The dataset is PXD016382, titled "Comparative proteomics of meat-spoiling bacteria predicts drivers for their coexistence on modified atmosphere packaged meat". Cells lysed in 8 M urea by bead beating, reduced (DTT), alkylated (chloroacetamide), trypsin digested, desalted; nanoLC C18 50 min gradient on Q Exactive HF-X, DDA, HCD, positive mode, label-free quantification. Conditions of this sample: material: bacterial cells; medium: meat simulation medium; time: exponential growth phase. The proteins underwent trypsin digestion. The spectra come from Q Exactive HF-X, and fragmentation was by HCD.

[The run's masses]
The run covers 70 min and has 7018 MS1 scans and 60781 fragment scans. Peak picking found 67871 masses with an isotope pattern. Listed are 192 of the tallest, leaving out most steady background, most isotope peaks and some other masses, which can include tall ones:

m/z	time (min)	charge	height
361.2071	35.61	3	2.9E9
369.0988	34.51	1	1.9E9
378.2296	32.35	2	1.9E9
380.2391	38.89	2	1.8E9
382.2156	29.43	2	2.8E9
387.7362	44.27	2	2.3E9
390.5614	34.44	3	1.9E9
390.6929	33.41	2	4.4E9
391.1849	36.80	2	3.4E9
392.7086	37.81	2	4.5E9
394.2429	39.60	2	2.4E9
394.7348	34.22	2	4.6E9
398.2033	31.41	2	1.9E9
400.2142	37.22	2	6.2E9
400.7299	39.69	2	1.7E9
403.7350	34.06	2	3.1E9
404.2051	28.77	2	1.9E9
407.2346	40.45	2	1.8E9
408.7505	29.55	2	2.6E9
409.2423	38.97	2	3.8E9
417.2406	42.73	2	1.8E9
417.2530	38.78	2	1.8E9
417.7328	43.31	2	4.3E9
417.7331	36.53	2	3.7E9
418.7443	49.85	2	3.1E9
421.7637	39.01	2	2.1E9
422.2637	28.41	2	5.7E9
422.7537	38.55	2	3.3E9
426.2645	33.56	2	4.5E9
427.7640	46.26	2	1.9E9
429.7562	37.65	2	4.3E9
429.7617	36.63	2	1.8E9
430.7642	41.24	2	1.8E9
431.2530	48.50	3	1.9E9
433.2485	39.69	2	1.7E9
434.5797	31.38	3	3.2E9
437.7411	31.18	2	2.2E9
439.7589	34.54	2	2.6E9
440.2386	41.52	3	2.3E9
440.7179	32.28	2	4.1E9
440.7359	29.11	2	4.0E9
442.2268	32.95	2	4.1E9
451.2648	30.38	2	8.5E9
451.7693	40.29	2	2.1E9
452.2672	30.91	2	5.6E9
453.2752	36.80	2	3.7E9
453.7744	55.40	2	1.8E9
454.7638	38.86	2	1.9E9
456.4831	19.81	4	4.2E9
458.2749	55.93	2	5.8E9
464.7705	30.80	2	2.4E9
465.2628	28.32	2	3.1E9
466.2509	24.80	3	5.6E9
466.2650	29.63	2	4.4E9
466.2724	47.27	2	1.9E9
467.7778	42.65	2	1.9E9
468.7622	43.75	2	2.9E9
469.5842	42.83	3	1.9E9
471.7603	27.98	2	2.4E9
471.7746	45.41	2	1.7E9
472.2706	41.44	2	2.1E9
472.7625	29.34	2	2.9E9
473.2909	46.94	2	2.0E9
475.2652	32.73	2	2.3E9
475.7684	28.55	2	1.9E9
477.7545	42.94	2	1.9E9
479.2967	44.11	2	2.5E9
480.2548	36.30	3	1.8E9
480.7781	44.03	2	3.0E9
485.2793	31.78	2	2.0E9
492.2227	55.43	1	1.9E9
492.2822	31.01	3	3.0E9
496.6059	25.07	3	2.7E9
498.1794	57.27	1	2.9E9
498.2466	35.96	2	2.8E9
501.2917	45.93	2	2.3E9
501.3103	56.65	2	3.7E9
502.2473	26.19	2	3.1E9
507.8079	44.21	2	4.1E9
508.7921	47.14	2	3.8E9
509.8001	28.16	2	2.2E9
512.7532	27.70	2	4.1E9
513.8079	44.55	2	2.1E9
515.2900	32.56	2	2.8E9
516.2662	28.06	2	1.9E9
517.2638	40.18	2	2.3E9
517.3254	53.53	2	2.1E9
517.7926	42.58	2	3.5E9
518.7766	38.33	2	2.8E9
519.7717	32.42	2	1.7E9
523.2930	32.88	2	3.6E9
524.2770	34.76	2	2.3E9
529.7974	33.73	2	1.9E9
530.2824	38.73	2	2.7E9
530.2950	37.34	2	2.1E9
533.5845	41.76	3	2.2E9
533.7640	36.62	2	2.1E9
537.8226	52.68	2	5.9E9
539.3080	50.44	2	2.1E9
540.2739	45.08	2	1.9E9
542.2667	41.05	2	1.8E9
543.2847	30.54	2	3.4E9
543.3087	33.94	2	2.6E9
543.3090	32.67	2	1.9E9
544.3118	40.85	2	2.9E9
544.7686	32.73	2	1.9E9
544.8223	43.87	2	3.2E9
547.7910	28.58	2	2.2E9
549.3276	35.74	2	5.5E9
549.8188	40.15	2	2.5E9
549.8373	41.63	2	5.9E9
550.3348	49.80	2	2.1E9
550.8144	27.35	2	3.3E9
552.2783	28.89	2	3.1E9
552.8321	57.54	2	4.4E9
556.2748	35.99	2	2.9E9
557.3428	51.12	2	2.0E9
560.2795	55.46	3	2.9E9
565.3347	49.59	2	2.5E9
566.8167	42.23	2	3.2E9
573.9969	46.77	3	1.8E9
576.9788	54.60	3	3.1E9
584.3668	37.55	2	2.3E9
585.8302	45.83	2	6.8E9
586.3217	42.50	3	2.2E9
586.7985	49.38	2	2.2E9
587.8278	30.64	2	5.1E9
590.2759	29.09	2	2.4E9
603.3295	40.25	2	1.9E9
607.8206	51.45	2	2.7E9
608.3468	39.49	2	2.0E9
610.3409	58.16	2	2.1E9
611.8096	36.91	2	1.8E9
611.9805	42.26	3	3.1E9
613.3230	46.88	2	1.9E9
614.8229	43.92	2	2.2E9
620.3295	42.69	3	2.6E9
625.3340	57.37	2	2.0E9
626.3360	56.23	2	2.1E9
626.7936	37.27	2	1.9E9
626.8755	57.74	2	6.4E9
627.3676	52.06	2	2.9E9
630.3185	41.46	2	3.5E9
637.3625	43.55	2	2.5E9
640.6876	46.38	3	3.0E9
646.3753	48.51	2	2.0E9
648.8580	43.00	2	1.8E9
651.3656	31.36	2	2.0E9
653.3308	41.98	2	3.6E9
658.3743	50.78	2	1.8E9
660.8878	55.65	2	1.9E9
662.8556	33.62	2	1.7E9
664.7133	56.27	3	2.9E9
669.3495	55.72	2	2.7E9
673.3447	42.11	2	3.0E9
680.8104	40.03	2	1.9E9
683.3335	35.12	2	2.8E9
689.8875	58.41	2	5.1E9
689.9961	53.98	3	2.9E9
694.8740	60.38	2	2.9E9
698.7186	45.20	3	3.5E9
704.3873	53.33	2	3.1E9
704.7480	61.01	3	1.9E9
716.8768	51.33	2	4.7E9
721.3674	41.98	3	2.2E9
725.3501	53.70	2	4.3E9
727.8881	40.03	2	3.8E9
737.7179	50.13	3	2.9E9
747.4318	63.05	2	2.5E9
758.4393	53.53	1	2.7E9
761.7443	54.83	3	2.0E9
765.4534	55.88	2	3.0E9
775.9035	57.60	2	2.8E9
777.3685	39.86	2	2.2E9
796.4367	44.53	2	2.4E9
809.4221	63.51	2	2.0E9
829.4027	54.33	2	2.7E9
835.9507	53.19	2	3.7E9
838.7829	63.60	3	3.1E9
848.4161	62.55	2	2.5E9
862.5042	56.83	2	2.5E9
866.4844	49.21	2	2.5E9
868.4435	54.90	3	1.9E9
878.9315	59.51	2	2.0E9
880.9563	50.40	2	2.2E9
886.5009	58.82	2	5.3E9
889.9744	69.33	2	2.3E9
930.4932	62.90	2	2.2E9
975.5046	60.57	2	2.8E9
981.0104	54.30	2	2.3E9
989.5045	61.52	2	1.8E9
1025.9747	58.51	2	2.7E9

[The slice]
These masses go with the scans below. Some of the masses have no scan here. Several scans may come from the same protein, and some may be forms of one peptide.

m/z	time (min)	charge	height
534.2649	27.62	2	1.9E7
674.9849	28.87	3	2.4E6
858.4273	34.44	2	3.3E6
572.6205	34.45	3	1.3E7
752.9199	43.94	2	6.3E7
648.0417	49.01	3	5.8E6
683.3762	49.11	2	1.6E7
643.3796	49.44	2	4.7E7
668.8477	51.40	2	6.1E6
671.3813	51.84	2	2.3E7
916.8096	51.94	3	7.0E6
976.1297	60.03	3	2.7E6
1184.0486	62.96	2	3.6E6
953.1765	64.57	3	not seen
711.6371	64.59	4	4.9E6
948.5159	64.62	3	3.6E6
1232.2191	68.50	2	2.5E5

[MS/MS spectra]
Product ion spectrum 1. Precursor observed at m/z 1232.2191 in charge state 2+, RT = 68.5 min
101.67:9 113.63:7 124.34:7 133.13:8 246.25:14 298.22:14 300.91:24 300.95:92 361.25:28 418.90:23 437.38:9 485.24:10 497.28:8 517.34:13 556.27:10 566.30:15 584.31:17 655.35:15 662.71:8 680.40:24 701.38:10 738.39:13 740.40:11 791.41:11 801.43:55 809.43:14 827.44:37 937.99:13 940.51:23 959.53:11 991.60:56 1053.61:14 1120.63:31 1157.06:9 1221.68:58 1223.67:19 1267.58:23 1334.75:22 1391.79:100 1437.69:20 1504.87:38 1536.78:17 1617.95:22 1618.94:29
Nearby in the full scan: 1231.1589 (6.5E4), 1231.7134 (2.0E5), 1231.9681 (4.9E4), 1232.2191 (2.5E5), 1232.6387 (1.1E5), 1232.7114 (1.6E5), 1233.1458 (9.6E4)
Explained peaks:
ion	m/z
int ALL	298.22
y3	361.25
b6-H2O	485.24
y5	517.34
b7-H2O	584.31
b8-H2O	655.35
y6	680.40
b10-H2O	827.44
b11-H2O	940.51
y9	991.60
b12-H2O	1053.61
y10	1120.63
y11	1221.68
y12	1334.75
y13	1391.79
y14	1504.87
y15	1617.95
y15 13C	1618.94
Peptide call: SLAGSSVATALLGITEPTIYGVTLK with an M+1 precursor (prob. 0.90)
Source protein: Beta-glucoside-specific PTS transporter subunit IIABC (KIJ07_00775, A0ABS7V0S7)

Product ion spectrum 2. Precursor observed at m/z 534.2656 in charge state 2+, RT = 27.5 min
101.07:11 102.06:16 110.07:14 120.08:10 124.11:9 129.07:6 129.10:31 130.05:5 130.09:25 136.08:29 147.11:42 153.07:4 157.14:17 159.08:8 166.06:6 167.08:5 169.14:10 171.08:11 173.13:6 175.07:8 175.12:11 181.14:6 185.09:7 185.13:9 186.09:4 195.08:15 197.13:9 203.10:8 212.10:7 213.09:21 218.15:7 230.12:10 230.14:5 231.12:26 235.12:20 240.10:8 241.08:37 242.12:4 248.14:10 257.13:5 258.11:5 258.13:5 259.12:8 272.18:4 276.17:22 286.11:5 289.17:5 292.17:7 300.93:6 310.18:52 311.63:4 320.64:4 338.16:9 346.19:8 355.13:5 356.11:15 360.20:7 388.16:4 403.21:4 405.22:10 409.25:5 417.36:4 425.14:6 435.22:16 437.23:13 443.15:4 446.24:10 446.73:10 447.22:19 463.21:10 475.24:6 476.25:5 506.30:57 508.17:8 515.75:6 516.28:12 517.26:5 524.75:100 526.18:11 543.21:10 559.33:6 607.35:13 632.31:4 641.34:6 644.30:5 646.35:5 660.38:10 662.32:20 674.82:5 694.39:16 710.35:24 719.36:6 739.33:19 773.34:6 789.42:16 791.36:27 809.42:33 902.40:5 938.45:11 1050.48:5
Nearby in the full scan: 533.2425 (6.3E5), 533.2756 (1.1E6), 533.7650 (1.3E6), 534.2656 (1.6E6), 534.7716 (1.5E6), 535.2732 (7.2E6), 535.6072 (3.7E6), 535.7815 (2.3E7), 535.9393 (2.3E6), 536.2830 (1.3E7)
Explained peaks:
ion	m/z
a1	101.07
imm. E	102.06
y1-H2O	129.10
y1-NH3	130.09
imm. Y	136.08
y1	147.11
int PV-CO	169.14
int PV	197.13
a2	230.12
b2-H2O	240.10
b2-NH3	241.08
b2	258.11
y2	310.18
b3-H2O	355.13
b3-NH3	356.11
int PVY	360.20
y3	409.25
b4-NH3	443.15
y4	506.30
prec-H2O²⁺	524.75
b5-H2O	543.21
y5	607.35
y6	694.39
b7-H2O	739.33
y7	809.42
b8-H2O	902.40
Peptide call: QEDSTPVYK with an M+1 precursor (prob. 0.99)
Source protein: Beta-glucoside-specific PTS transporter subunit IIABC (KIJ07_00775, A0ABS7V0S7)

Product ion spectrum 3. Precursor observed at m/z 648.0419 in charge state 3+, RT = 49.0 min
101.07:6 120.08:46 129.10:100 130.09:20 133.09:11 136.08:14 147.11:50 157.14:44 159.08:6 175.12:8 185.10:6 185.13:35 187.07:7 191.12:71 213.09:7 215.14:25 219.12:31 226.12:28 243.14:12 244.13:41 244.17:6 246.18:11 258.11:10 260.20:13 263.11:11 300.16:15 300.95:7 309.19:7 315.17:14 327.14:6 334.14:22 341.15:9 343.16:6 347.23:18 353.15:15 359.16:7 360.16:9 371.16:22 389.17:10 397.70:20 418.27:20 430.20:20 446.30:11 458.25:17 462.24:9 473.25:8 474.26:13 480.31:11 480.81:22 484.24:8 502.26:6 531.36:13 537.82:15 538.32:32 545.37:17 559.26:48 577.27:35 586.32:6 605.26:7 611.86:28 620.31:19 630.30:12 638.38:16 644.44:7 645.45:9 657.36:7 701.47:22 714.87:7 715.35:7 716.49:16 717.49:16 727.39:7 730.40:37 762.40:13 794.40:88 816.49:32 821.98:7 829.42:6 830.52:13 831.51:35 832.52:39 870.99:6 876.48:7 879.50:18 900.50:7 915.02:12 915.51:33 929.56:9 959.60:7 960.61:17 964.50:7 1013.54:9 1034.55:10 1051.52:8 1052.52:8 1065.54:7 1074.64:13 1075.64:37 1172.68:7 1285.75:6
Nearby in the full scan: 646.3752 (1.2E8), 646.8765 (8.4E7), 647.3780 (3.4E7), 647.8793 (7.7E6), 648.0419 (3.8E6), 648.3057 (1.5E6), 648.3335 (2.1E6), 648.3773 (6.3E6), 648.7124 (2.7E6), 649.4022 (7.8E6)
Explained peaks:
ion	m/z
imm. Q	101.07
y1-H2O	129.10
y1-NH3	130.09
y1	147.11
a2	157.14
b2	185.13
y4-NH3²⁺	215.14
y2	246.18
b3	300.16
y4	446.30
y5	545.37
y6	644.44
b6	657.36
y7	701.47
y8	816.49
y15²⁺	821.98
y16-NH3²⁺	870.99
y16²⁺	879.50
y17²⁺	915.02
b9	1013.54
y11	1172.68
y12	1285.75
Peptide call: LADTQKIENLDGVVTVVK (prob. 0.98)
Source protein: a variant or close relative of Beta-glucoside-specific PTS transporter subunit IIABC (KIJ07_00775, A0ABS7V0S7)

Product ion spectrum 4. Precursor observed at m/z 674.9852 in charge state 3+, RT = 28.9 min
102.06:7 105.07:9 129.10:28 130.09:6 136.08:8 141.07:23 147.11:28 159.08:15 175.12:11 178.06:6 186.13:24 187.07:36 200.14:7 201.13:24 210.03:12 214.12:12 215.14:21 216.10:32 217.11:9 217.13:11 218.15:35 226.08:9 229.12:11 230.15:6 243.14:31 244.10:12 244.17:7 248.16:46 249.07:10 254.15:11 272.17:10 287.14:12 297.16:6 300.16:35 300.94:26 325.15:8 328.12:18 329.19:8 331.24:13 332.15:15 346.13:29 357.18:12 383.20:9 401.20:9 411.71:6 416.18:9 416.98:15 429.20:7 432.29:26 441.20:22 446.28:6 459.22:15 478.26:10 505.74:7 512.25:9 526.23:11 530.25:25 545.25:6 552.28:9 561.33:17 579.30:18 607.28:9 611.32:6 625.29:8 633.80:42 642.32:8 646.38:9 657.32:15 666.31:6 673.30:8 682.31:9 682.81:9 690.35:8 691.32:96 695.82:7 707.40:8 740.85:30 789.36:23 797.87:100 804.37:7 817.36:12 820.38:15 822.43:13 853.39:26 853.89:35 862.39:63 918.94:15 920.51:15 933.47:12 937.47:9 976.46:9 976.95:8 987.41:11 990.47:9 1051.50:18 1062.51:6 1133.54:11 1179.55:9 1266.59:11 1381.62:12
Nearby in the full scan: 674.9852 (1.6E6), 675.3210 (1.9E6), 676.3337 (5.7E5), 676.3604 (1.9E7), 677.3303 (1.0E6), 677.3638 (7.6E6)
Explained peaks:
ion	m/z
imm. E	102.06
y1-H2O	129.10
y1-NH3	130.09
y1	147.11
a2	159.08
int NV-CO	186.13
b2	187.07
int DL-CO	201.13
int NV	214.12
int LE-CO	215.14
int SQ	216.10
int EN-H2O	226.08
int DL	229.12
y2-H2O	230.15
int LE	243.14
int EN	244.10
y2	248.16
a3	272.17
b3	300.16
int TTE	332.15
int LEN	357.18
y7²⁺	411.71
int NVDS	416.18
b4	429.20
y4	478.26
b5-NH3	526.23
y5	579.30
b6-NH3	625.29
y11²⁺	633.80
b6	642.32
y12-H2O²⁺	682.31
y12-NH3²⁺	682.81
y12²⁺	691.32
y6	707.40
y13²⁺	740.85
y14-NH3²⁺	789.36
y14²⁺	797.87
y7	822.43
y15-H2O²⁺	853.39
y15-NH3²⁺	853.89
y15²⁺	862.39
y16²⁺	918.94
y8	937.47
y17²⁺	976.46
y9	1051.50
y10	1179.55
y11	1266.59
y12	1381.62
Peptide call: ADLENVDSQNDDKTTETK (prob. 0.99)
Source protein: Beta-glucoside-specific PTS transporter subunit IIABC (KIJ07_00775, A0ABS7V0S7)

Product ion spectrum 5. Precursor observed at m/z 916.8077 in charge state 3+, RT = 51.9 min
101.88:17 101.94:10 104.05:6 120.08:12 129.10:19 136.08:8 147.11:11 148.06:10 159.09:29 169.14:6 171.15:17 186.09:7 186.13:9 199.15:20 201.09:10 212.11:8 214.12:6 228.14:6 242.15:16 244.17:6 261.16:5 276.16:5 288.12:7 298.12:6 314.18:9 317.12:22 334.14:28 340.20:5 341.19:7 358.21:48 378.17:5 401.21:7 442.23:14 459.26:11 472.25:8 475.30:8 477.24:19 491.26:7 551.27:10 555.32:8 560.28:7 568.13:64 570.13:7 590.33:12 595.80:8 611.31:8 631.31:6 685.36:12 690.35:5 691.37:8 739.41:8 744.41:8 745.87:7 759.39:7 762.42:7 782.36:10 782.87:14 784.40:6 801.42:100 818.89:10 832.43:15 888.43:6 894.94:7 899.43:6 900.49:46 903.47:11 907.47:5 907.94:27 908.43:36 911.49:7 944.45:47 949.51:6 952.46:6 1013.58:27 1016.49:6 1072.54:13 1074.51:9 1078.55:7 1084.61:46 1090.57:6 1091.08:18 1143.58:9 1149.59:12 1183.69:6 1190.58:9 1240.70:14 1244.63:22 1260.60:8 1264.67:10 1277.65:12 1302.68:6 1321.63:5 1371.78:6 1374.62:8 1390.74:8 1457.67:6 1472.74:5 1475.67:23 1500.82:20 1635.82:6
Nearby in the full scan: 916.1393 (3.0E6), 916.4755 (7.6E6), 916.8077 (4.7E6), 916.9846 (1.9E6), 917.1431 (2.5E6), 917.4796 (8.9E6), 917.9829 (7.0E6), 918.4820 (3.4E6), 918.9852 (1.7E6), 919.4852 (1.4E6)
Explained peaks:
ion	m/z
imm. M	104.05
imm. F	120.08
y1-H2O	129.10
y1	147.11
a2	186.13
b2	214.12
int GVA	228.14
int ASE	288.12
y7²⁺	401.21
y8-NH3²⁺	442.23
int VKDE	472.25
y4	475.30
b10-H2O²⁺	551.27
b10²⁺	560.28
y5	590.33
b11²⁺	595.80
b6	685.36
b15²⁺	782.36
b15²⁺ 13C	782.87
y7-NH3	784.40
y7	801.42
b7	832.43
y8	900.49
b8	903.47
y9	1013.58
y21-NH3²⁺	1072.54
y10	1084.61
y11	1183.69
b11	1190.58
y12	1240.70
b12	1321.63
Peptide call: NVKDEVFASEAMGQGVAIVPNDNTIK with an M+2 precursor (prob. 0.95)
Source protein: Beta-glucoside-specific PTS transporter subunit IIABC (KIJ07_00775, A0ABS7V0S7)

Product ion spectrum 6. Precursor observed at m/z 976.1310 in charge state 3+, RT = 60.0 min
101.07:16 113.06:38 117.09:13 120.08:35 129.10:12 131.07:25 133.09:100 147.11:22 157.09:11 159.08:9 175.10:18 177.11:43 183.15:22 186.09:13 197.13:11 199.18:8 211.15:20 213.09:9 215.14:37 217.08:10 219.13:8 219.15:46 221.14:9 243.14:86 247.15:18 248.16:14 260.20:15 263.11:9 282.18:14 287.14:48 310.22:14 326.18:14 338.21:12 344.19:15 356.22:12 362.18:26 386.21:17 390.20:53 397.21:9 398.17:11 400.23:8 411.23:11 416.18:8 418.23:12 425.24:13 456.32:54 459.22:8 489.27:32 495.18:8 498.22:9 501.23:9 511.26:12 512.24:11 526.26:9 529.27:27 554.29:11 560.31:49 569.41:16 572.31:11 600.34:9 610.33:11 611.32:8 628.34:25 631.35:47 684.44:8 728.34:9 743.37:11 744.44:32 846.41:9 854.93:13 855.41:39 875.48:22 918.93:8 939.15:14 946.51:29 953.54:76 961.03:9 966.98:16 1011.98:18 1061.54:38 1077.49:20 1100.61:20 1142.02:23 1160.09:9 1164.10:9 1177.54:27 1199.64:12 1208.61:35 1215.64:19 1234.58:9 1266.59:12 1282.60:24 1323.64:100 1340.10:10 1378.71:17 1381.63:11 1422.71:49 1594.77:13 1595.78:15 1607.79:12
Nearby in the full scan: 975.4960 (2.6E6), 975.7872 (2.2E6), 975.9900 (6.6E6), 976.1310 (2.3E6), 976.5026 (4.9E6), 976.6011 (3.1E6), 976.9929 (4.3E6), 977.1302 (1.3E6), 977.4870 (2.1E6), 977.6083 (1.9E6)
Explained peaks:
ion	m/z
imm. Q	101.07
imm. F	120.08
y1-H2O	129.10
y1	147.11
a2	219.15
b2	247.15
y2	248.16
b3	362.18
b4	459.22
y9²⁺	526.26
b5	572.31
y23³⁺	855.41
y16²⁺	918.93
y18²⁺	1011.98
y19²⁺	1077.49
y20²⁺	1142.02
y21²⁺	1177.54
y11	1266.59
y23²⁺	1282.60
y24²⁺	1340.10
y12	1381.63
y14	1594.77
y14 13C	1595.78
Peptide call: VFDPLAEMADLENVDSQNDDKTTETK with an M+1 precursor (prob. 0.99)
Source protein: Beta-glucoside-specific PTS transporter subunit IIABC (KIJ07_00775, A0ABS7V0S7)

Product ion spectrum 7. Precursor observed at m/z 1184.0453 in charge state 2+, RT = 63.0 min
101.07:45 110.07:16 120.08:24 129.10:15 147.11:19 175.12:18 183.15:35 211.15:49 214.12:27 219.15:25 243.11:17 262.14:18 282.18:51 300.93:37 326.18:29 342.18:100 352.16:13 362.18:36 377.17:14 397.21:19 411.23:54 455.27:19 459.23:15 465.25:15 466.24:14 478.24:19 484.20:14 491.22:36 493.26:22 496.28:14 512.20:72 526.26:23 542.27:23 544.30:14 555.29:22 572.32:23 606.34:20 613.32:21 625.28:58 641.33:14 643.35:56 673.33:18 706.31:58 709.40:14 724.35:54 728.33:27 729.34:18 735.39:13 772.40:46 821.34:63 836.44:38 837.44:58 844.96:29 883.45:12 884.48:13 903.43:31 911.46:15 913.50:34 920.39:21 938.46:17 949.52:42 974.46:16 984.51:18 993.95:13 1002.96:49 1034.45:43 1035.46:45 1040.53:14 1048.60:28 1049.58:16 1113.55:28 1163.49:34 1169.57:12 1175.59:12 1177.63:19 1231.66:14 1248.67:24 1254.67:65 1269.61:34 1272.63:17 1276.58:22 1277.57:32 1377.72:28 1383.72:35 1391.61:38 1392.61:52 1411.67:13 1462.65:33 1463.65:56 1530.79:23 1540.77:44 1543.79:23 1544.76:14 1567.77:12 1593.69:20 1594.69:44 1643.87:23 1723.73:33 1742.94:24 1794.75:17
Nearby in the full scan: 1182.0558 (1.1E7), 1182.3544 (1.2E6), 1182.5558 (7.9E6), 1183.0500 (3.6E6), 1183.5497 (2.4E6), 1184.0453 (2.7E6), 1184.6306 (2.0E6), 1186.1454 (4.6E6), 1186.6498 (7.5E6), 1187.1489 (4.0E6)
Explained peaks:
ion	m/z
imm. Q	101.07
imm. F	120.08
y1-H2O	129.10
y1	147.11
a2	219.15
y2	262.14
b3	362.18
y3	377.17
b4	459.23
y4	491.22
b6	643.35
y6	706.31
b7	772.40
y7	821.34
b8	903.43
Peptide call: VFDPLAEMADLENTDSQNDDK (prob. 0.90)
Source protein: a variant or close relative of Beta-glucoside-specific PTS transporter subunit IIABC (KIJ07_00775, A0ABS7V0S7)

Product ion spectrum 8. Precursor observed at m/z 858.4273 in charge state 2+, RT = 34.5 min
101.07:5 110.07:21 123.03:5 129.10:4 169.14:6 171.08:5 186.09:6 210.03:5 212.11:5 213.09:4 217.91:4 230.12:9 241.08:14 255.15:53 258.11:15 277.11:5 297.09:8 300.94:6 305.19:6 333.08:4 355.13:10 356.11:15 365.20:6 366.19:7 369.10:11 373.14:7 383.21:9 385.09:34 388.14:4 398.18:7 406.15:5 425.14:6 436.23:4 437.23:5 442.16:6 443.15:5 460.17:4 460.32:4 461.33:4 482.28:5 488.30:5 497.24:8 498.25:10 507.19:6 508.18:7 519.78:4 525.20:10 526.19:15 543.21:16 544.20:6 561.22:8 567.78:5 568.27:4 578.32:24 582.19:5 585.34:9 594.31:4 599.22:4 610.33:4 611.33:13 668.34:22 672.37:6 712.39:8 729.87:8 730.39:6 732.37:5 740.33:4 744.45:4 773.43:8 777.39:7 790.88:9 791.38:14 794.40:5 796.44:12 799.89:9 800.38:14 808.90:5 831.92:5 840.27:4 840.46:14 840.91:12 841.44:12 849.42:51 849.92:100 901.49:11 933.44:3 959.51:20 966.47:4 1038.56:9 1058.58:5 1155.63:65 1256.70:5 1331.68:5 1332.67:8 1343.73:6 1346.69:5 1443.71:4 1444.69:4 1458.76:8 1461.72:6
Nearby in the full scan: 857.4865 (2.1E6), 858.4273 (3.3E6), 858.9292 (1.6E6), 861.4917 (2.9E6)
Explained peaks:
ion	m/z
a1	101.07
imm. H	110.07
a2	230.12
b2-NH3	241.08
y2	255.15
b2	258.11
b3-H2O	355.13
b3-NH3	356.11
y3-H2O	365.20
y3-NH3	366.19
b3	373.14
y3	383.21
b4-H2O	442.16
b4-NH3	443.15
b4	460.17
y4	482.28
b5-H2O	543.21
b5	561.22
y10²⁺	578.32
y6	668.34
y12²⁺	672.37
y13²⁺	729.87
b7-NH3	740.33
b14-H2O²⁺	790.88
b14-NH3²⁺	791.38
y14²⁺	794.40
y7	796.44
b14²⁺	799.89
b14²⁺ 13C	800.38
prec-H2O²⁺	849.42
prec-NH3²⁺	849.92
y8	959.51
y9	1058.58
y10	1155.63
b13-NH3	1444.69
b13	1461.72
Peptide call: QEDSTPVYKGEVQHV (prob. 0.99)
Source protein: Beta-glucoside-specific PTS transporter subunit IIABC (KIJ07_00775, A0ABS7V0S7)

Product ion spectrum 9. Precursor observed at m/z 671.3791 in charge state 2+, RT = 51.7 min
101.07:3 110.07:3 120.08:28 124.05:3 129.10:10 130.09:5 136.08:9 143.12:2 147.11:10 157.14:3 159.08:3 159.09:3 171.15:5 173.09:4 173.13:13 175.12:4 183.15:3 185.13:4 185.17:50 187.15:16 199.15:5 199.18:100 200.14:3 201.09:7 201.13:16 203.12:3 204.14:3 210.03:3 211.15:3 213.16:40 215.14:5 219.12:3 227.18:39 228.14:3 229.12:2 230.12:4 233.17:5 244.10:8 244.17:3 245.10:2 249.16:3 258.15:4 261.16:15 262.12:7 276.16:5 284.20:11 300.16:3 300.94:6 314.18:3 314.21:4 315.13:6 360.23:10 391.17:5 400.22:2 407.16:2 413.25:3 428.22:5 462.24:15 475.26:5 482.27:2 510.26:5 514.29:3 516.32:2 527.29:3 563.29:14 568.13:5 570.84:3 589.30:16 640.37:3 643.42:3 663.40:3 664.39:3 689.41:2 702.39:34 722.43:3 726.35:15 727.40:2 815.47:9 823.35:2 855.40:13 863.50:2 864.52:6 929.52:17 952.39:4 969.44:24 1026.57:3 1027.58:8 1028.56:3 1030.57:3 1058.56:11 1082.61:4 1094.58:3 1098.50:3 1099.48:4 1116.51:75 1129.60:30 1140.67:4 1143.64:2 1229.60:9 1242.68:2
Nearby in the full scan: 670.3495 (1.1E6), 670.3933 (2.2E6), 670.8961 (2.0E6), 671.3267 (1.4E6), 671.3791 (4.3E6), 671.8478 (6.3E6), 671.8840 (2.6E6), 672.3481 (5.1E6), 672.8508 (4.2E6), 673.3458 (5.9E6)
Explained peaks:
ion	m/z
y1-H2O	129.10
y1-NH3	130.09
y1	147.11
a2	185.17
y2	204.14
b2	213.16
y3	261.16
b3	284.20
int LAE	314.18
int AEN	315.13
y4	360.23
b4	413.25
int LAEN	428.22
y5	475.26
b5-NH3	510.26
b5	527.29
y6	589.30
b6	640.37
y7	702.39
y8	815.47
y9	929.52
y10	1058.56
y11	1129.60
y12	1242.68
Peptide call: VLAENILNDVGGK (prob. 0.99)
Source protein: Beta-glucoside-specific PTS transporter subunit IIABC (KIJ07_00775, A0ABS7V0S7)
Likely interfering peptide: SIIYSLFGSKPK/2 at m/z 670.39, with b2 201.13, y2 244.17, b3 314.21, y5 516.32, y8 863.50, y9 1026.57

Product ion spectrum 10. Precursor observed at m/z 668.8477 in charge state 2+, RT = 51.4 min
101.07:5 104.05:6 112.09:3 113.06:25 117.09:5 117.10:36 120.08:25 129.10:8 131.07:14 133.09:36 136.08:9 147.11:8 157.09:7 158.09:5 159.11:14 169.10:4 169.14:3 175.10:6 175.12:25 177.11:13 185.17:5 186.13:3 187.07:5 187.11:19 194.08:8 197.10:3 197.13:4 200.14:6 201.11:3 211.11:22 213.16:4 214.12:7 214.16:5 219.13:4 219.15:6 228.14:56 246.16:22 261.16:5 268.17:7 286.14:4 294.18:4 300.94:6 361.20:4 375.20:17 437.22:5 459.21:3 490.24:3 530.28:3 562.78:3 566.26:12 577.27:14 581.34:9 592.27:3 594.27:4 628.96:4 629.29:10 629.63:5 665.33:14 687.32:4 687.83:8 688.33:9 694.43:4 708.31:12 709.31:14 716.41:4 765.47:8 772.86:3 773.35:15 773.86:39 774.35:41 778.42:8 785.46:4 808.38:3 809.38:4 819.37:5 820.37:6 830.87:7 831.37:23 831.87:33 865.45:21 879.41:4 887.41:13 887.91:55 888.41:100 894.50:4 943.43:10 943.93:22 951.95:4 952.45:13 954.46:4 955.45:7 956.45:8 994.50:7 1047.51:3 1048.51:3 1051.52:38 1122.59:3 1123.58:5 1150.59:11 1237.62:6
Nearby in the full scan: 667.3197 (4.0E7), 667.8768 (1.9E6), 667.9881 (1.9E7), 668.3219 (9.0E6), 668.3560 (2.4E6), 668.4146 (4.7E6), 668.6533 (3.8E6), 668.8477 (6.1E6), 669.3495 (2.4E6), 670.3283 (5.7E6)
Explained peaks:
ion	m/z
imm. R-NH3	112.09
imm. F	120.08
y1-NH3	158.09
a2	159.11
b2-H2O	169.10
y1	175.12
b2	187.11
b3-H2O	268.17
y3	437.22
y4	566.26
y5	665.33
y6	778.42
y7	865.45
y8	994.50
y9	1051.52
y10	1150.59
y11	1237.62
Peptide call: VSVGESLVEFDR (prob. 0.99)
Source protein: Beta-glucoside-specific PTS transporter subunit IIABC (KIJ07_00775, A0ABS7V0S7)
Likely interfering peptide: VNNNEAISSLFK/2 at m/z 668.36, with y1 147.11, b2 214.12, y2 294.18, y5 581.34, y6 694.43, y8 894.50, y10 1122.59

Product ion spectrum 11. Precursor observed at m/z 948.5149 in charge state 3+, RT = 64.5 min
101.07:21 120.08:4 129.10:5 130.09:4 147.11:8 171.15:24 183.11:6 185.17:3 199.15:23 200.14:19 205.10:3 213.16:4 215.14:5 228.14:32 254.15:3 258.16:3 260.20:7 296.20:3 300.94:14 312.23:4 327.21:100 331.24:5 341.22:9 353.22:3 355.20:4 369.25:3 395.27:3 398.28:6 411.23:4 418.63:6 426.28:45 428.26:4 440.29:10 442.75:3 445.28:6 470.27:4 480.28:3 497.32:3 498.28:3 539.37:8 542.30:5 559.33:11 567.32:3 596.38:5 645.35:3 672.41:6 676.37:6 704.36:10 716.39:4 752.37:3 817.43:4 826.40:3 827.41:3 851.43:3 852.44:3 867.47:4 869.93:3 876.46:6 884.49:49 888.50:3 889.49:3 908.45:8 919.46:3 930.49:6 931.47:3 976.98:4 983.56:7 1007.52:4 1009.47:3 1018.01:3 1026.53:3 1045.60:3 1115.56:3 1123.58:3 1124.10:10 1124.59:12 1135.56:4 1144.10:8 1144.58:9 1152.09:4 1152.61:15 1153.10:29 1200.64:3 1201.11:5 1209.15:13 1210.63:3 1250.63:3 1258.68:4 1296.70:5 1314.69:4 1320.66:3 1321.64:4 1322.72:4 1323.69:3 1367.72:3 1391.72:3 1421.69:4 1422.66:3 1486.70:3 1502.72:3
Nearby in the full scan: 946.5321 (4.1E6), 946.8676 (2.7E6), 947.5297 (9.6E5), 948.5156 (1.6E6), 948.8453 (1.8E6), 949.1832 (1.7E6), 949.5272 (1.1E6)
Explained peaks:
ion	m/z
imm. Q	101.07
imm. F	120.08
y1-H2O	129.10
y1-NH3	130.09
y1	147.11
a2	171.15
int VI-CO	185.17
b2	199.15
int VQ-CO	200.14
int VI	213.16
int VQ	228.14
int GPV	254.15
y2	260.20
int PVV	296.20
b3	327.21
y3	331.24
int QVI	341.22
int GPVV	353.22
a4	398.28
int PVVD	411.23
b4	426.28
y4-NH3	428.26
int VQVI	440.29
y8²⁺	442.75
y4	445.28
b5	539.37
y5-NH3	542.30
y5	559.33
b6	596.38
y6	672.41
y14-NH3²⁺	752.37
y8-NH3	867.47
y16²⁺	869.93
y8	884.49
y17²⁺	919.46
y18²⁺	976.98
y9	983.56
y19-NH3²⁺	1018.01
y21-H2O²⁺	1115.56
y21²⁺	1124.59
y22-NH3²⁺	1144.58
y22²⁺	1153.10
y23-NH3²⁺	1201.11
y12	1296.70
y25-NH3²⁺	1314.69
y14-H2O	1502.72
Peptide call: VVQVIGPVVDVAFEAGQQVPDINNALK and an aluminium ion in place of three protons (+23.958 Da), position not fixed by the fragments (prob. 0.90)
Source protein: ATP synthase subunit beta (atpD, A0AB35FWI9)

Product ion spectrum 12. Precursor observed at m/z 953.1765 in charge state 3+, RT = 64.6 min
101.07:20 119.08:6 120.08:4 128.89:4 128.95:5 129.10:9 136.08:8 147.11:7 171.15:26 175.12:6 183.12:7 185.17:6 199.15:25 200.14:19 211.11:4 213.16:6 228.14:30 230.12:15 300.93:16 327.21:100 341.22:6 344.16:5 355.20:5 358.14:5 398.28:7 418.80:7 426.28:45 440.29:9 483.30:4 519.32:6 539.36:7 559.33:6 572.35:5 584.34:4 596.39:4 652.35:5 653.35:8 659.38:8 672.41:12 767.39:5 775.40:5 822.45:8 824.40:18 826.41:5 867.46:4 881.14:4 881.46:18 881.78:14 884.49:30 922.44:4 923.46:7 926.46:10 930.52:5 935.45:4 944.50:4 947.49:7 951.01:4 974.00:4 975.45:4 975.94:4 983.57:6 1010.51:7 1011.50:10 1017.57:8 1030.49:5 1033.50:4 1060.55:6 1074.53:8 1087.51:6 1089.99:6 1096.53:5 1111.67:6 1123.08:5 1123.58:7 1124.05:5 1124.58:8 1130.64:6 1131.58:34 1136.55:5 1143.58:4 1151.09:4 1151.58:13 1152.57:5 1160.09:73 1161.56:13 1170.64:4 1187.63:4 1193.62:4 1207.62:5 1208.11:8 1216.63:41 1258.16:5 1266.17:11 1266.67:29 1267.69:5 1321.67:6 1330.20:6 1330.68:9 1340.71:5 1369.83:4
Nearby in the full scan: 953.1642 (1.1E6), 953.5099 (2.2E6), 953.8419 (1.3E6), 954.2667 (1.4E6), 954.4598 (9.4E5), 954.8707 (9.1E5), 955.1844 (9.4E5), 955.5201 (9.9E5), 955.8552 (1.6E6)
Explained peaks:
ion	m/z
imm. Q	101.07
imm. F	120.08
y1-H2O	129.10
y1	147.11
a2	171.15
int VI-CO	185.17
b2	199.15
int VQ-CO	200.14
int VI	213.16
int VQ	228.14
b3	327.21
int QVI	341.22
a4	398.28
b4	426.28
int VQVI	440.29
b5	539.36
y5	559.33
b6	596.39
y6	672.41
y8-NH3	867.46
y8	884.49
y17²⁺	926.46
prec-NH3³⁺	947.49
y18-NH3²⁺	975.45
y9	983.57
y19²⁺	1033.50
y20-NH3²⁺	1074.53
y21-NH3²⁺	1123.08
y21-NH3²⁺ 13C	1123.58
y21²⁺	1131.58
y22-H2O²⁺	1151.09
y22-NH3²⁺	1151.58
y22²⁺	1160.09
y23-H2O²⁺	1207.62
y23-NH3²⁺	1208.11
y23²⁺	1216.63
y24²⁺	1266.17
y24²⁺ 13C	1266.67
y25-NH3²⁺	1321.67
y25²⁺	1330.20
Peptide call: VVQVIGPVVDVAFEAGQQVPDINNALK plus a calcium ion in place of two protons (+37.947 Da), site not determined (prob. 0.40)
Source protein: ATP synthase subunit beta (atpD, A0AB35FWI9), if the peptide is right

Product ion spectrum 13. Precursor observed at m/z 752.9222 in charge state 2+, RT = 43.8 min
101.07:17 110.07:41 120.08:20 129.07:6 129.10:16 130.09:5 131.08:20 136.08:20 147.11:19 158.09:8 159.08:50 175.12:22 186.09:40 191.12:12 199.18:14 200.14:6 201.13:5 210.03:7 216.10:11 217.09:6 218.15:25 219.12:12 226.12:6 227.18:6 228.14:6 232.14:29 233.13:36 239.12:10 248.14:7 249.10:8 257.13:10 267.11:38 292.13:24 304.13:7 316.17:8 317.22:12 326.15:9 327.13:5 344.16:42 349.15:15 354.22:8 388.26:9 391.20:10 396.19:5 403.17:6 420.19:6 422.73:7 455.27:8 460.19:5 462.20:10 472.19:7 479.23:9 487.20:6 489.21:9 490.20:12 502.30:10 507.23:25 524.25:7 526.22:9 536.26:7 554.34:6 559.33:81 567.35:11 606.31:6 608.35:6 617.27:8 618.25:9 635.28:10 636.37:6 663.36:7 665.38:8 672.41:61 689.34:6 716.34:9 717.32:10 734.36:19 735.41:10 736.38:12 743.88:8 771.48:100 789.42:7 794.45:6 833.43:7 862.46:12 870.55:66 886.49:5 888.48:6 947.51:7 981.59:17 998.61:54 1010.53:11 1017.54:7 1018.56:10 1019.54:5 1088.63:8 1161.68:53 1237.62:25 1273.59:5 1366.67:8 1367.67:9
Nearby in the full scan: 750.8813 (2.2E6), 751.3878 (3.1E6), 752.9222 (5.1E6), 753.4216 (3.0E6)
Explained peaks:
ion	m/z
imm. Q	101.07
int AG	129.07
y1-H2O	129.10
y1-NH3	130.09
a2	131.08
imm. Y	136.08
y1	147.11
int GQ-CO	158.09
b2	159.08
int GQ	186.09
y2-H2O	200.14
y2-NH3	201.13
b3	216.10
y2	218.15
int QV	228.14
int AGQ	257.13
int QY	292.13
a4	316.17
y3	317.22
b4-H2O	326.15
b4-NH3	327.13
b4	344.16
int GQY	349.15
y4	388.26
int YQV	391.20
int QYQ	420.19
a5	479.23
b5-H2O	489.21
b5-NH3	490.20
y5	502.30
b5	507.23
y6	559.33
b6-H2O	617.27
b6	635.28
y7	672.41
b7-H2O	716.34
b7	734.36
y8	771.48
b8	833.43
y9	870.55
y10-NH3	981.59
y10	998.61
y11	1161.68
Peptide call: SAGQYQVVIGNAVAK (prob. 0.99)
Source protein: Beta-glucoside-specific PTS transporter subunit IIABC (KIJ07_00775, A0ABS7V0S7)
Likely interfering peptide: HEGYEVETVLDGR/2 at m/z 752.37, with y1 175.12, y2 232.14, b2 267.11, b4 487.20, y7 789.42, y9 1017.54, y11 1237.62, y12 1366.67

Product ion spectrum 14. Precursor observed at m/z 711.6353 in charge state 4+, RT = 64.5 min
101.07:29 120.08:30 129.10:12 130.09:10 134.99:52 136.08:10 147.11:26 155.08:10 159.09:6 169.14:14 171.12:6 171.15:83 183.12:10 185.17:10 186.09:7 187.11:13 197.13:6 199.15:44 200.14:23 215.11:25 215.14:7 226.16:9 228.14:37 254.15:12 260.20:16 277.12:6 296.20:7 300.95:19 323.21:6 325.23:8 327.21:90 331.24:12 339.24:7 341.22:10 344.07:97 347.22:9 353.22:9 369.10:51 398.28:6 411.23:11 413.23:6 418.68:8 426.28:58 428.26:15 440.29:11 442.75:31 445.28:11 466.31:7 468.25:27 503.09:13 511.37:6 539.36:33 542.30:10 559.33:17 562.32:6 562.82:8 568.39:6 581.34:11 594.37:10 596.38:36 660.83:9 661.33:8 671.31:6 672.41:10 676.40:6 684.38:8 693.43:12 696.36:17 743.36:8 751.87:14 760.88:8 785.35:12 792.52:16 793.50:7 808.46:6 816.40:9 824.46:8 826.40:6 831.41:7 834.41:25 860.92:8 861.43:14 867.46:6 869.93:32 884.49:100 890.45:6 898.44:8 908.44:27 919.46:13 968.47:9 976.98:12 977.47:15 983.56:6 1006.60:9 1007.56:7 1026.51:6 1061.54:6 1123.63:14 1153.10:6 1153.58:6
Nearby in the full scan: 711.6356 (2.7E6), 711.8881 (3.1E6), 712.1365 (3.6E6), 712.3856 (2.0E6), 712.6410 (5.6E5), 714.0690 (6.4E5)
The same neutral mass and time as scan 11, whose y6, y8, y8²⁺, y9, y16²⁺, y17²⁺, y18²⁺ and y22²⁺ are here too. So this is probably the same peptide, although on its own this scan gives no match.
Explained peaks: -
Peptide call: unassigned

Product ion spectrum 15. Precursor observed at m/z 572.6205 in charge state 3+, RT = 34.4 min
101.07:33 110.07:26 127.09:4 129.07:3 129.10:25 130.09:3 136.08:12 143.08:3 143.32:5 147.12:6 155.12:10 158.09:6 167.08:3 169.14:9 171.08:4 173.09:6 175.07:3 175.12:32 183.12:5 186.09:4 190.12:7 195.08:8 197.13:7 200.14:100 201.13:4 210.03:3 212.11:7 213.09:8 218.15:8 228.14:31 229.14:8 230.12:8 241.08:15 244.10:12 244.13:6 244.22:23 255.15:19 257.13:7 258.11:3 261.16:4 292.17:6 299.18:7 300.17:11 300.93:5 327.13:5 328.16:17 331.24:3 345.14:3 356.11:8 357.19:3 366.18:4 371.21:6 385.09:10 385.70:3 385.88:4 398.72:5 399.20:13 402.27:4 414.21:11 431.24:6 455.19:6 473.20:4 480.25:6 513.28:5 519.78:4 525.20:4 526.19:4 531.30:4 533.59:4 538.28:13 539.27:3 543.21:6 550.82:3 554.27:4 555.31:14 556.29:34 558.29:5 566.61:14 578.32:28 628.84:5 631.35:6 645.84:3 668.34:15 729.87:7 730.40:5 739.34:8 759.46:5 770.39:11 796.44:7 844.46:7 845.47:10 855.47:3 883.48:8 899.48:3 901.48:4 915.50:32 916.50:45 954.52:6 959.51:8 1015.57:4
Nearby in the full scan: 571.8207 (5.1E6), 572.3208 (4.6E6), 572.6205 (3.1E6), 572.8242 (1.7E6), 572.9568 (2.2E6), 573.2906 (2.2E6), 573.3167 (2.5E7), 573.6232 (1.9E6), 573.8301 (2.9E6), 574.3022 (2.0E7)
The same neutral mass as scan 8, in a different charge state and at about the same time. Shared peaks include scan 8's b2, y2, y6, y7, y8, y10²⁺ and y13²⁺.
Explained peaks:
ion	m/z
a1	101.07
imm. H	110.07
imm. Y	136.08
a2	230.12
b2-NH3	241.08
y2	255.15
b2	258.11
a3	345.14
b3-NH3	356.11
y3-NH3	366.18
y7²⁺	398.72
y8²⁺	480.25
b5-H2O	543.21
prec-H2O³⁺	566.61
y10²⁺	578.32
y11²⁺	628.84
y6	668.34
y13²⁺	729.87
b7-H2O	739.34
y7	796.44
y8	959.51
Peptide call: QEDSTPVYKGEVQHV (prob. 0.99)
Source protein: Beta-glucoside-specific PTS transporter subunit IIABC (KIJ07_00775, A0ABS7V0S7)

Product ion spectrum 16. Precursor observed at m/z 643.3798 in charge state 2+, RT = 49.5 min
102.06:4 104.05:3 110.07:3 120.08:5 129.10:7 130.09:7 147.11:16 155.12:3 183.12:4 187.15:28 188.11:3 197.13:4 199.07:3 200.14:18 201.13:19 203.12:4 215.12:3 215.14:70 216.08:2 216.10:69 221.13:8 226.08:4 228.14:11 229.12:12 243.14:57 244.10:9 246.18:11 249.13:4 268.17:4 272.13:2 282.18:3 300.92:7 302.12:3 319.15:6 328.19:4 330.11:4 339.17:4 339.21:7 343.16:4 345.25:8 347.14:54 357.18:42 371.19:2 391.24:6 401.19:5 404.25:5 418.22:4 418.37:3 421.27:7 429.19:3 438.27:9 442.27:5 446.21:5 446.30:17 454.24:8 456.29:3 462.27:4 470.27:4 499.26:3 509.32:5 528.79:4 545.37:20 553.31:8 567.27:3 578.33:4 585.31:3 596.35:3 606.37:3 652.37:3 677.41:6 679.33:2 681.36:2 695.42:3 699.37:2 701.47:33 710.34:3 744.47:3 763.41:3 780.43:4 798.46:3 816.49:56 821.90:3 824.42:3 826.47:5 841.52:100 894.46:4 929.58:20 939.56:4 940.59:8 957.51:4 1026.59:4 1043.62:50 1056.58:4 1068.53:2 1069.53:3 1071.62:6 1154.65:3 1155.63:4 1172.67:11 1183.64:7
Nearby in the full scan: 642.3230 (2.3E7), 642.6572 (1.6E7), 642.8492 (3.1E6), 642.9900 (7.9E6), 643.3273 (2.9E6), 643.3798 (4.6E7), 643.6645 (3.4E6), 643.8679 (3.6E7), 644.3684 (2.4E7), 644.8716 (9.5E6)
Against scan 3, the neutral mass is about 656.36 Da lighter. Recurring here: scan 3's y1, y2, y4, y5, y7, y8 and y11. Shifted by that mass: that scan's b9 to 357.18 (b3 here).
Explained peaks:
ion	m/z
imm. E	102.06
y1-H2O	129.10
y1-NH3	130.09
y1	147.11
int VT-H2O	183.12
int NL-CO	200.14
int VT	201.13
a2	215.14
int EN-CO	216.10
int EN-H2O	226.08
int NL	228.14
b2	243.14
int EN	244.10
y2	246.18
int DGV	272.13
b3-H2O	339.17
int NLD	343.16
y3	345.25
b3	357.18
int DGVV	371.19
a4	442.27
y4	446.30
y9-H2O²⁺	456.29
b4	470.27
y5	545.37
y11-NH3²⁺	578.33
y7	701.47
y8	816.49
y9	929.58
y10-NH3	1026.59
y10	1043.62
y11-H2O	1154.65
y11-NH3	1155.63
y11	1172.67
Peptide call: IENLDGVVTVVK (prob. 0.99)
Source protein: a variant or close relative of Beta-glucoside-specific PTS transporter subunit IIABC (KIJ07_00775, A0ABS7V0S7)
Likely interfering peptide: DIVMNHLAPFK/2 at m/z 642.85, with b2 229.12, b3 328.19, y3 391.24, y4 462.27, y7 826.47, b8 894.46, y8 957.51, y9 1056.58

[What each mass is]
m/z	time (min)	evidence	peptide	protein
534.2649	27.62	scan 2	QEDSTPVYK with an M+1 precursor	Beta-glucoside-specific PTS transporter subunit IIABC (A0ABS7V0S7)
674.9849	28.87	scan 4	ADLENVDSQNDDKTTETK	Beta-glucoside-specific PTS transporter subunit IIABC (A0ABS7V0S7)
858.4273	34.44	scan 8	QEDSTPVYKGEVQHV	Beta-glucoside-specific PTS transporter subunit IIABC (A0ABS7V0S7)
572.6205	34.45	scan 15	QEDSTPVYKGEVQHV	Beta-glucoside-specific PTS transporter subunit IIABC (A0ABS7V0S7)
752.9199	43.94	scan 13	SAGQYQVVIGNAVAK	Beta-glucoside-specific PTS transporter subunit IIABC (A0ABS7V0S7)
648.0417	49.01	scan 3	LADTQKIENLDGVVTVVK	a variant or close relative of Beta-glucoside-specific PTS transporter subunit IIABC (A0ABS7V0S7)
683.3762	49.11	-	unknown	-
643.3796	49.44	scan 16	IENLDGVVTVVK	a variant or close relative of Beta-glucoside-specific PTS transporter subunit IIABC (A0ABS7V0S7)
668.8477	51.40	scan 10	VSVGESLVEFDR	Beta-glucoside-specific PTS transporter subunit IIABC (A0ABS7V0S7)
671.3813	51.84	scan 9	VLAENILNDVGGK	Beta-glucoside-specific PTS transporter subunit IIABC (A0ABS7V0S7)
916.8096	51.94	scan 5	NVKDEVFASEAMGQGVAIVPNDNTIK with an M+2 precursor	Beta-glucoside-specific PTS transporter subunit IIABC (A0ABS7V0S7)
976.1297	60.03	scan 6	VFDPLAEMADLENVDSQNDDKTTETK with an M+1 precursor	Beta-glucoside-specific PTS transporter subunit IIABC (A0ABS7V0S7)
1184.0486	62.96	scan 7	VFDPLAEMADLENTDSQNDDK	a variant or close relative of Beta-glucoside-specific PTS transporter subunit IIABC (A0ABS7V0S7)
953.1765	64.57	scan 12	VVQVIGPVVDVAFEAGQQVPDINNALK and a calcium ion in place of two protons (+37.947 Da), position not fixed by the fragments (only a guess)	atpD, if the peptide is right
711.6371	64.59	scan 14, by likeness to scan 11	VVQVIGPVVDVAFEAGQQVPDINNALK + an aluminium ion in place of three protons (+23.958 Da) (site open)	atpD
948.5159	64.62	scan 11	VVQVIGPVVDVAFEAGQQVPDINNALK and an aluminium ion in place of three protons (+23.958 Da), position not fixed by the fragments	atpD
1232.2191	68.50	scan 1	SLAGSSVATALLGITEPTIYGVTLK with an M+1 precursor	Beta-glucoside-specific PTS transporter subunit IIABC (A0ABS7V0S7)

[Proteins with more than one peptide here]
- Scans 1, 2, 3, 4, 5, 6, 7, 8, 9, 10, 13, 15 and 16: 12 peptides of Beta-glucoside-specific PTS transporter subunit IIABC (KIJ07_00775, A0ABS7V0S7) or of its close relatives.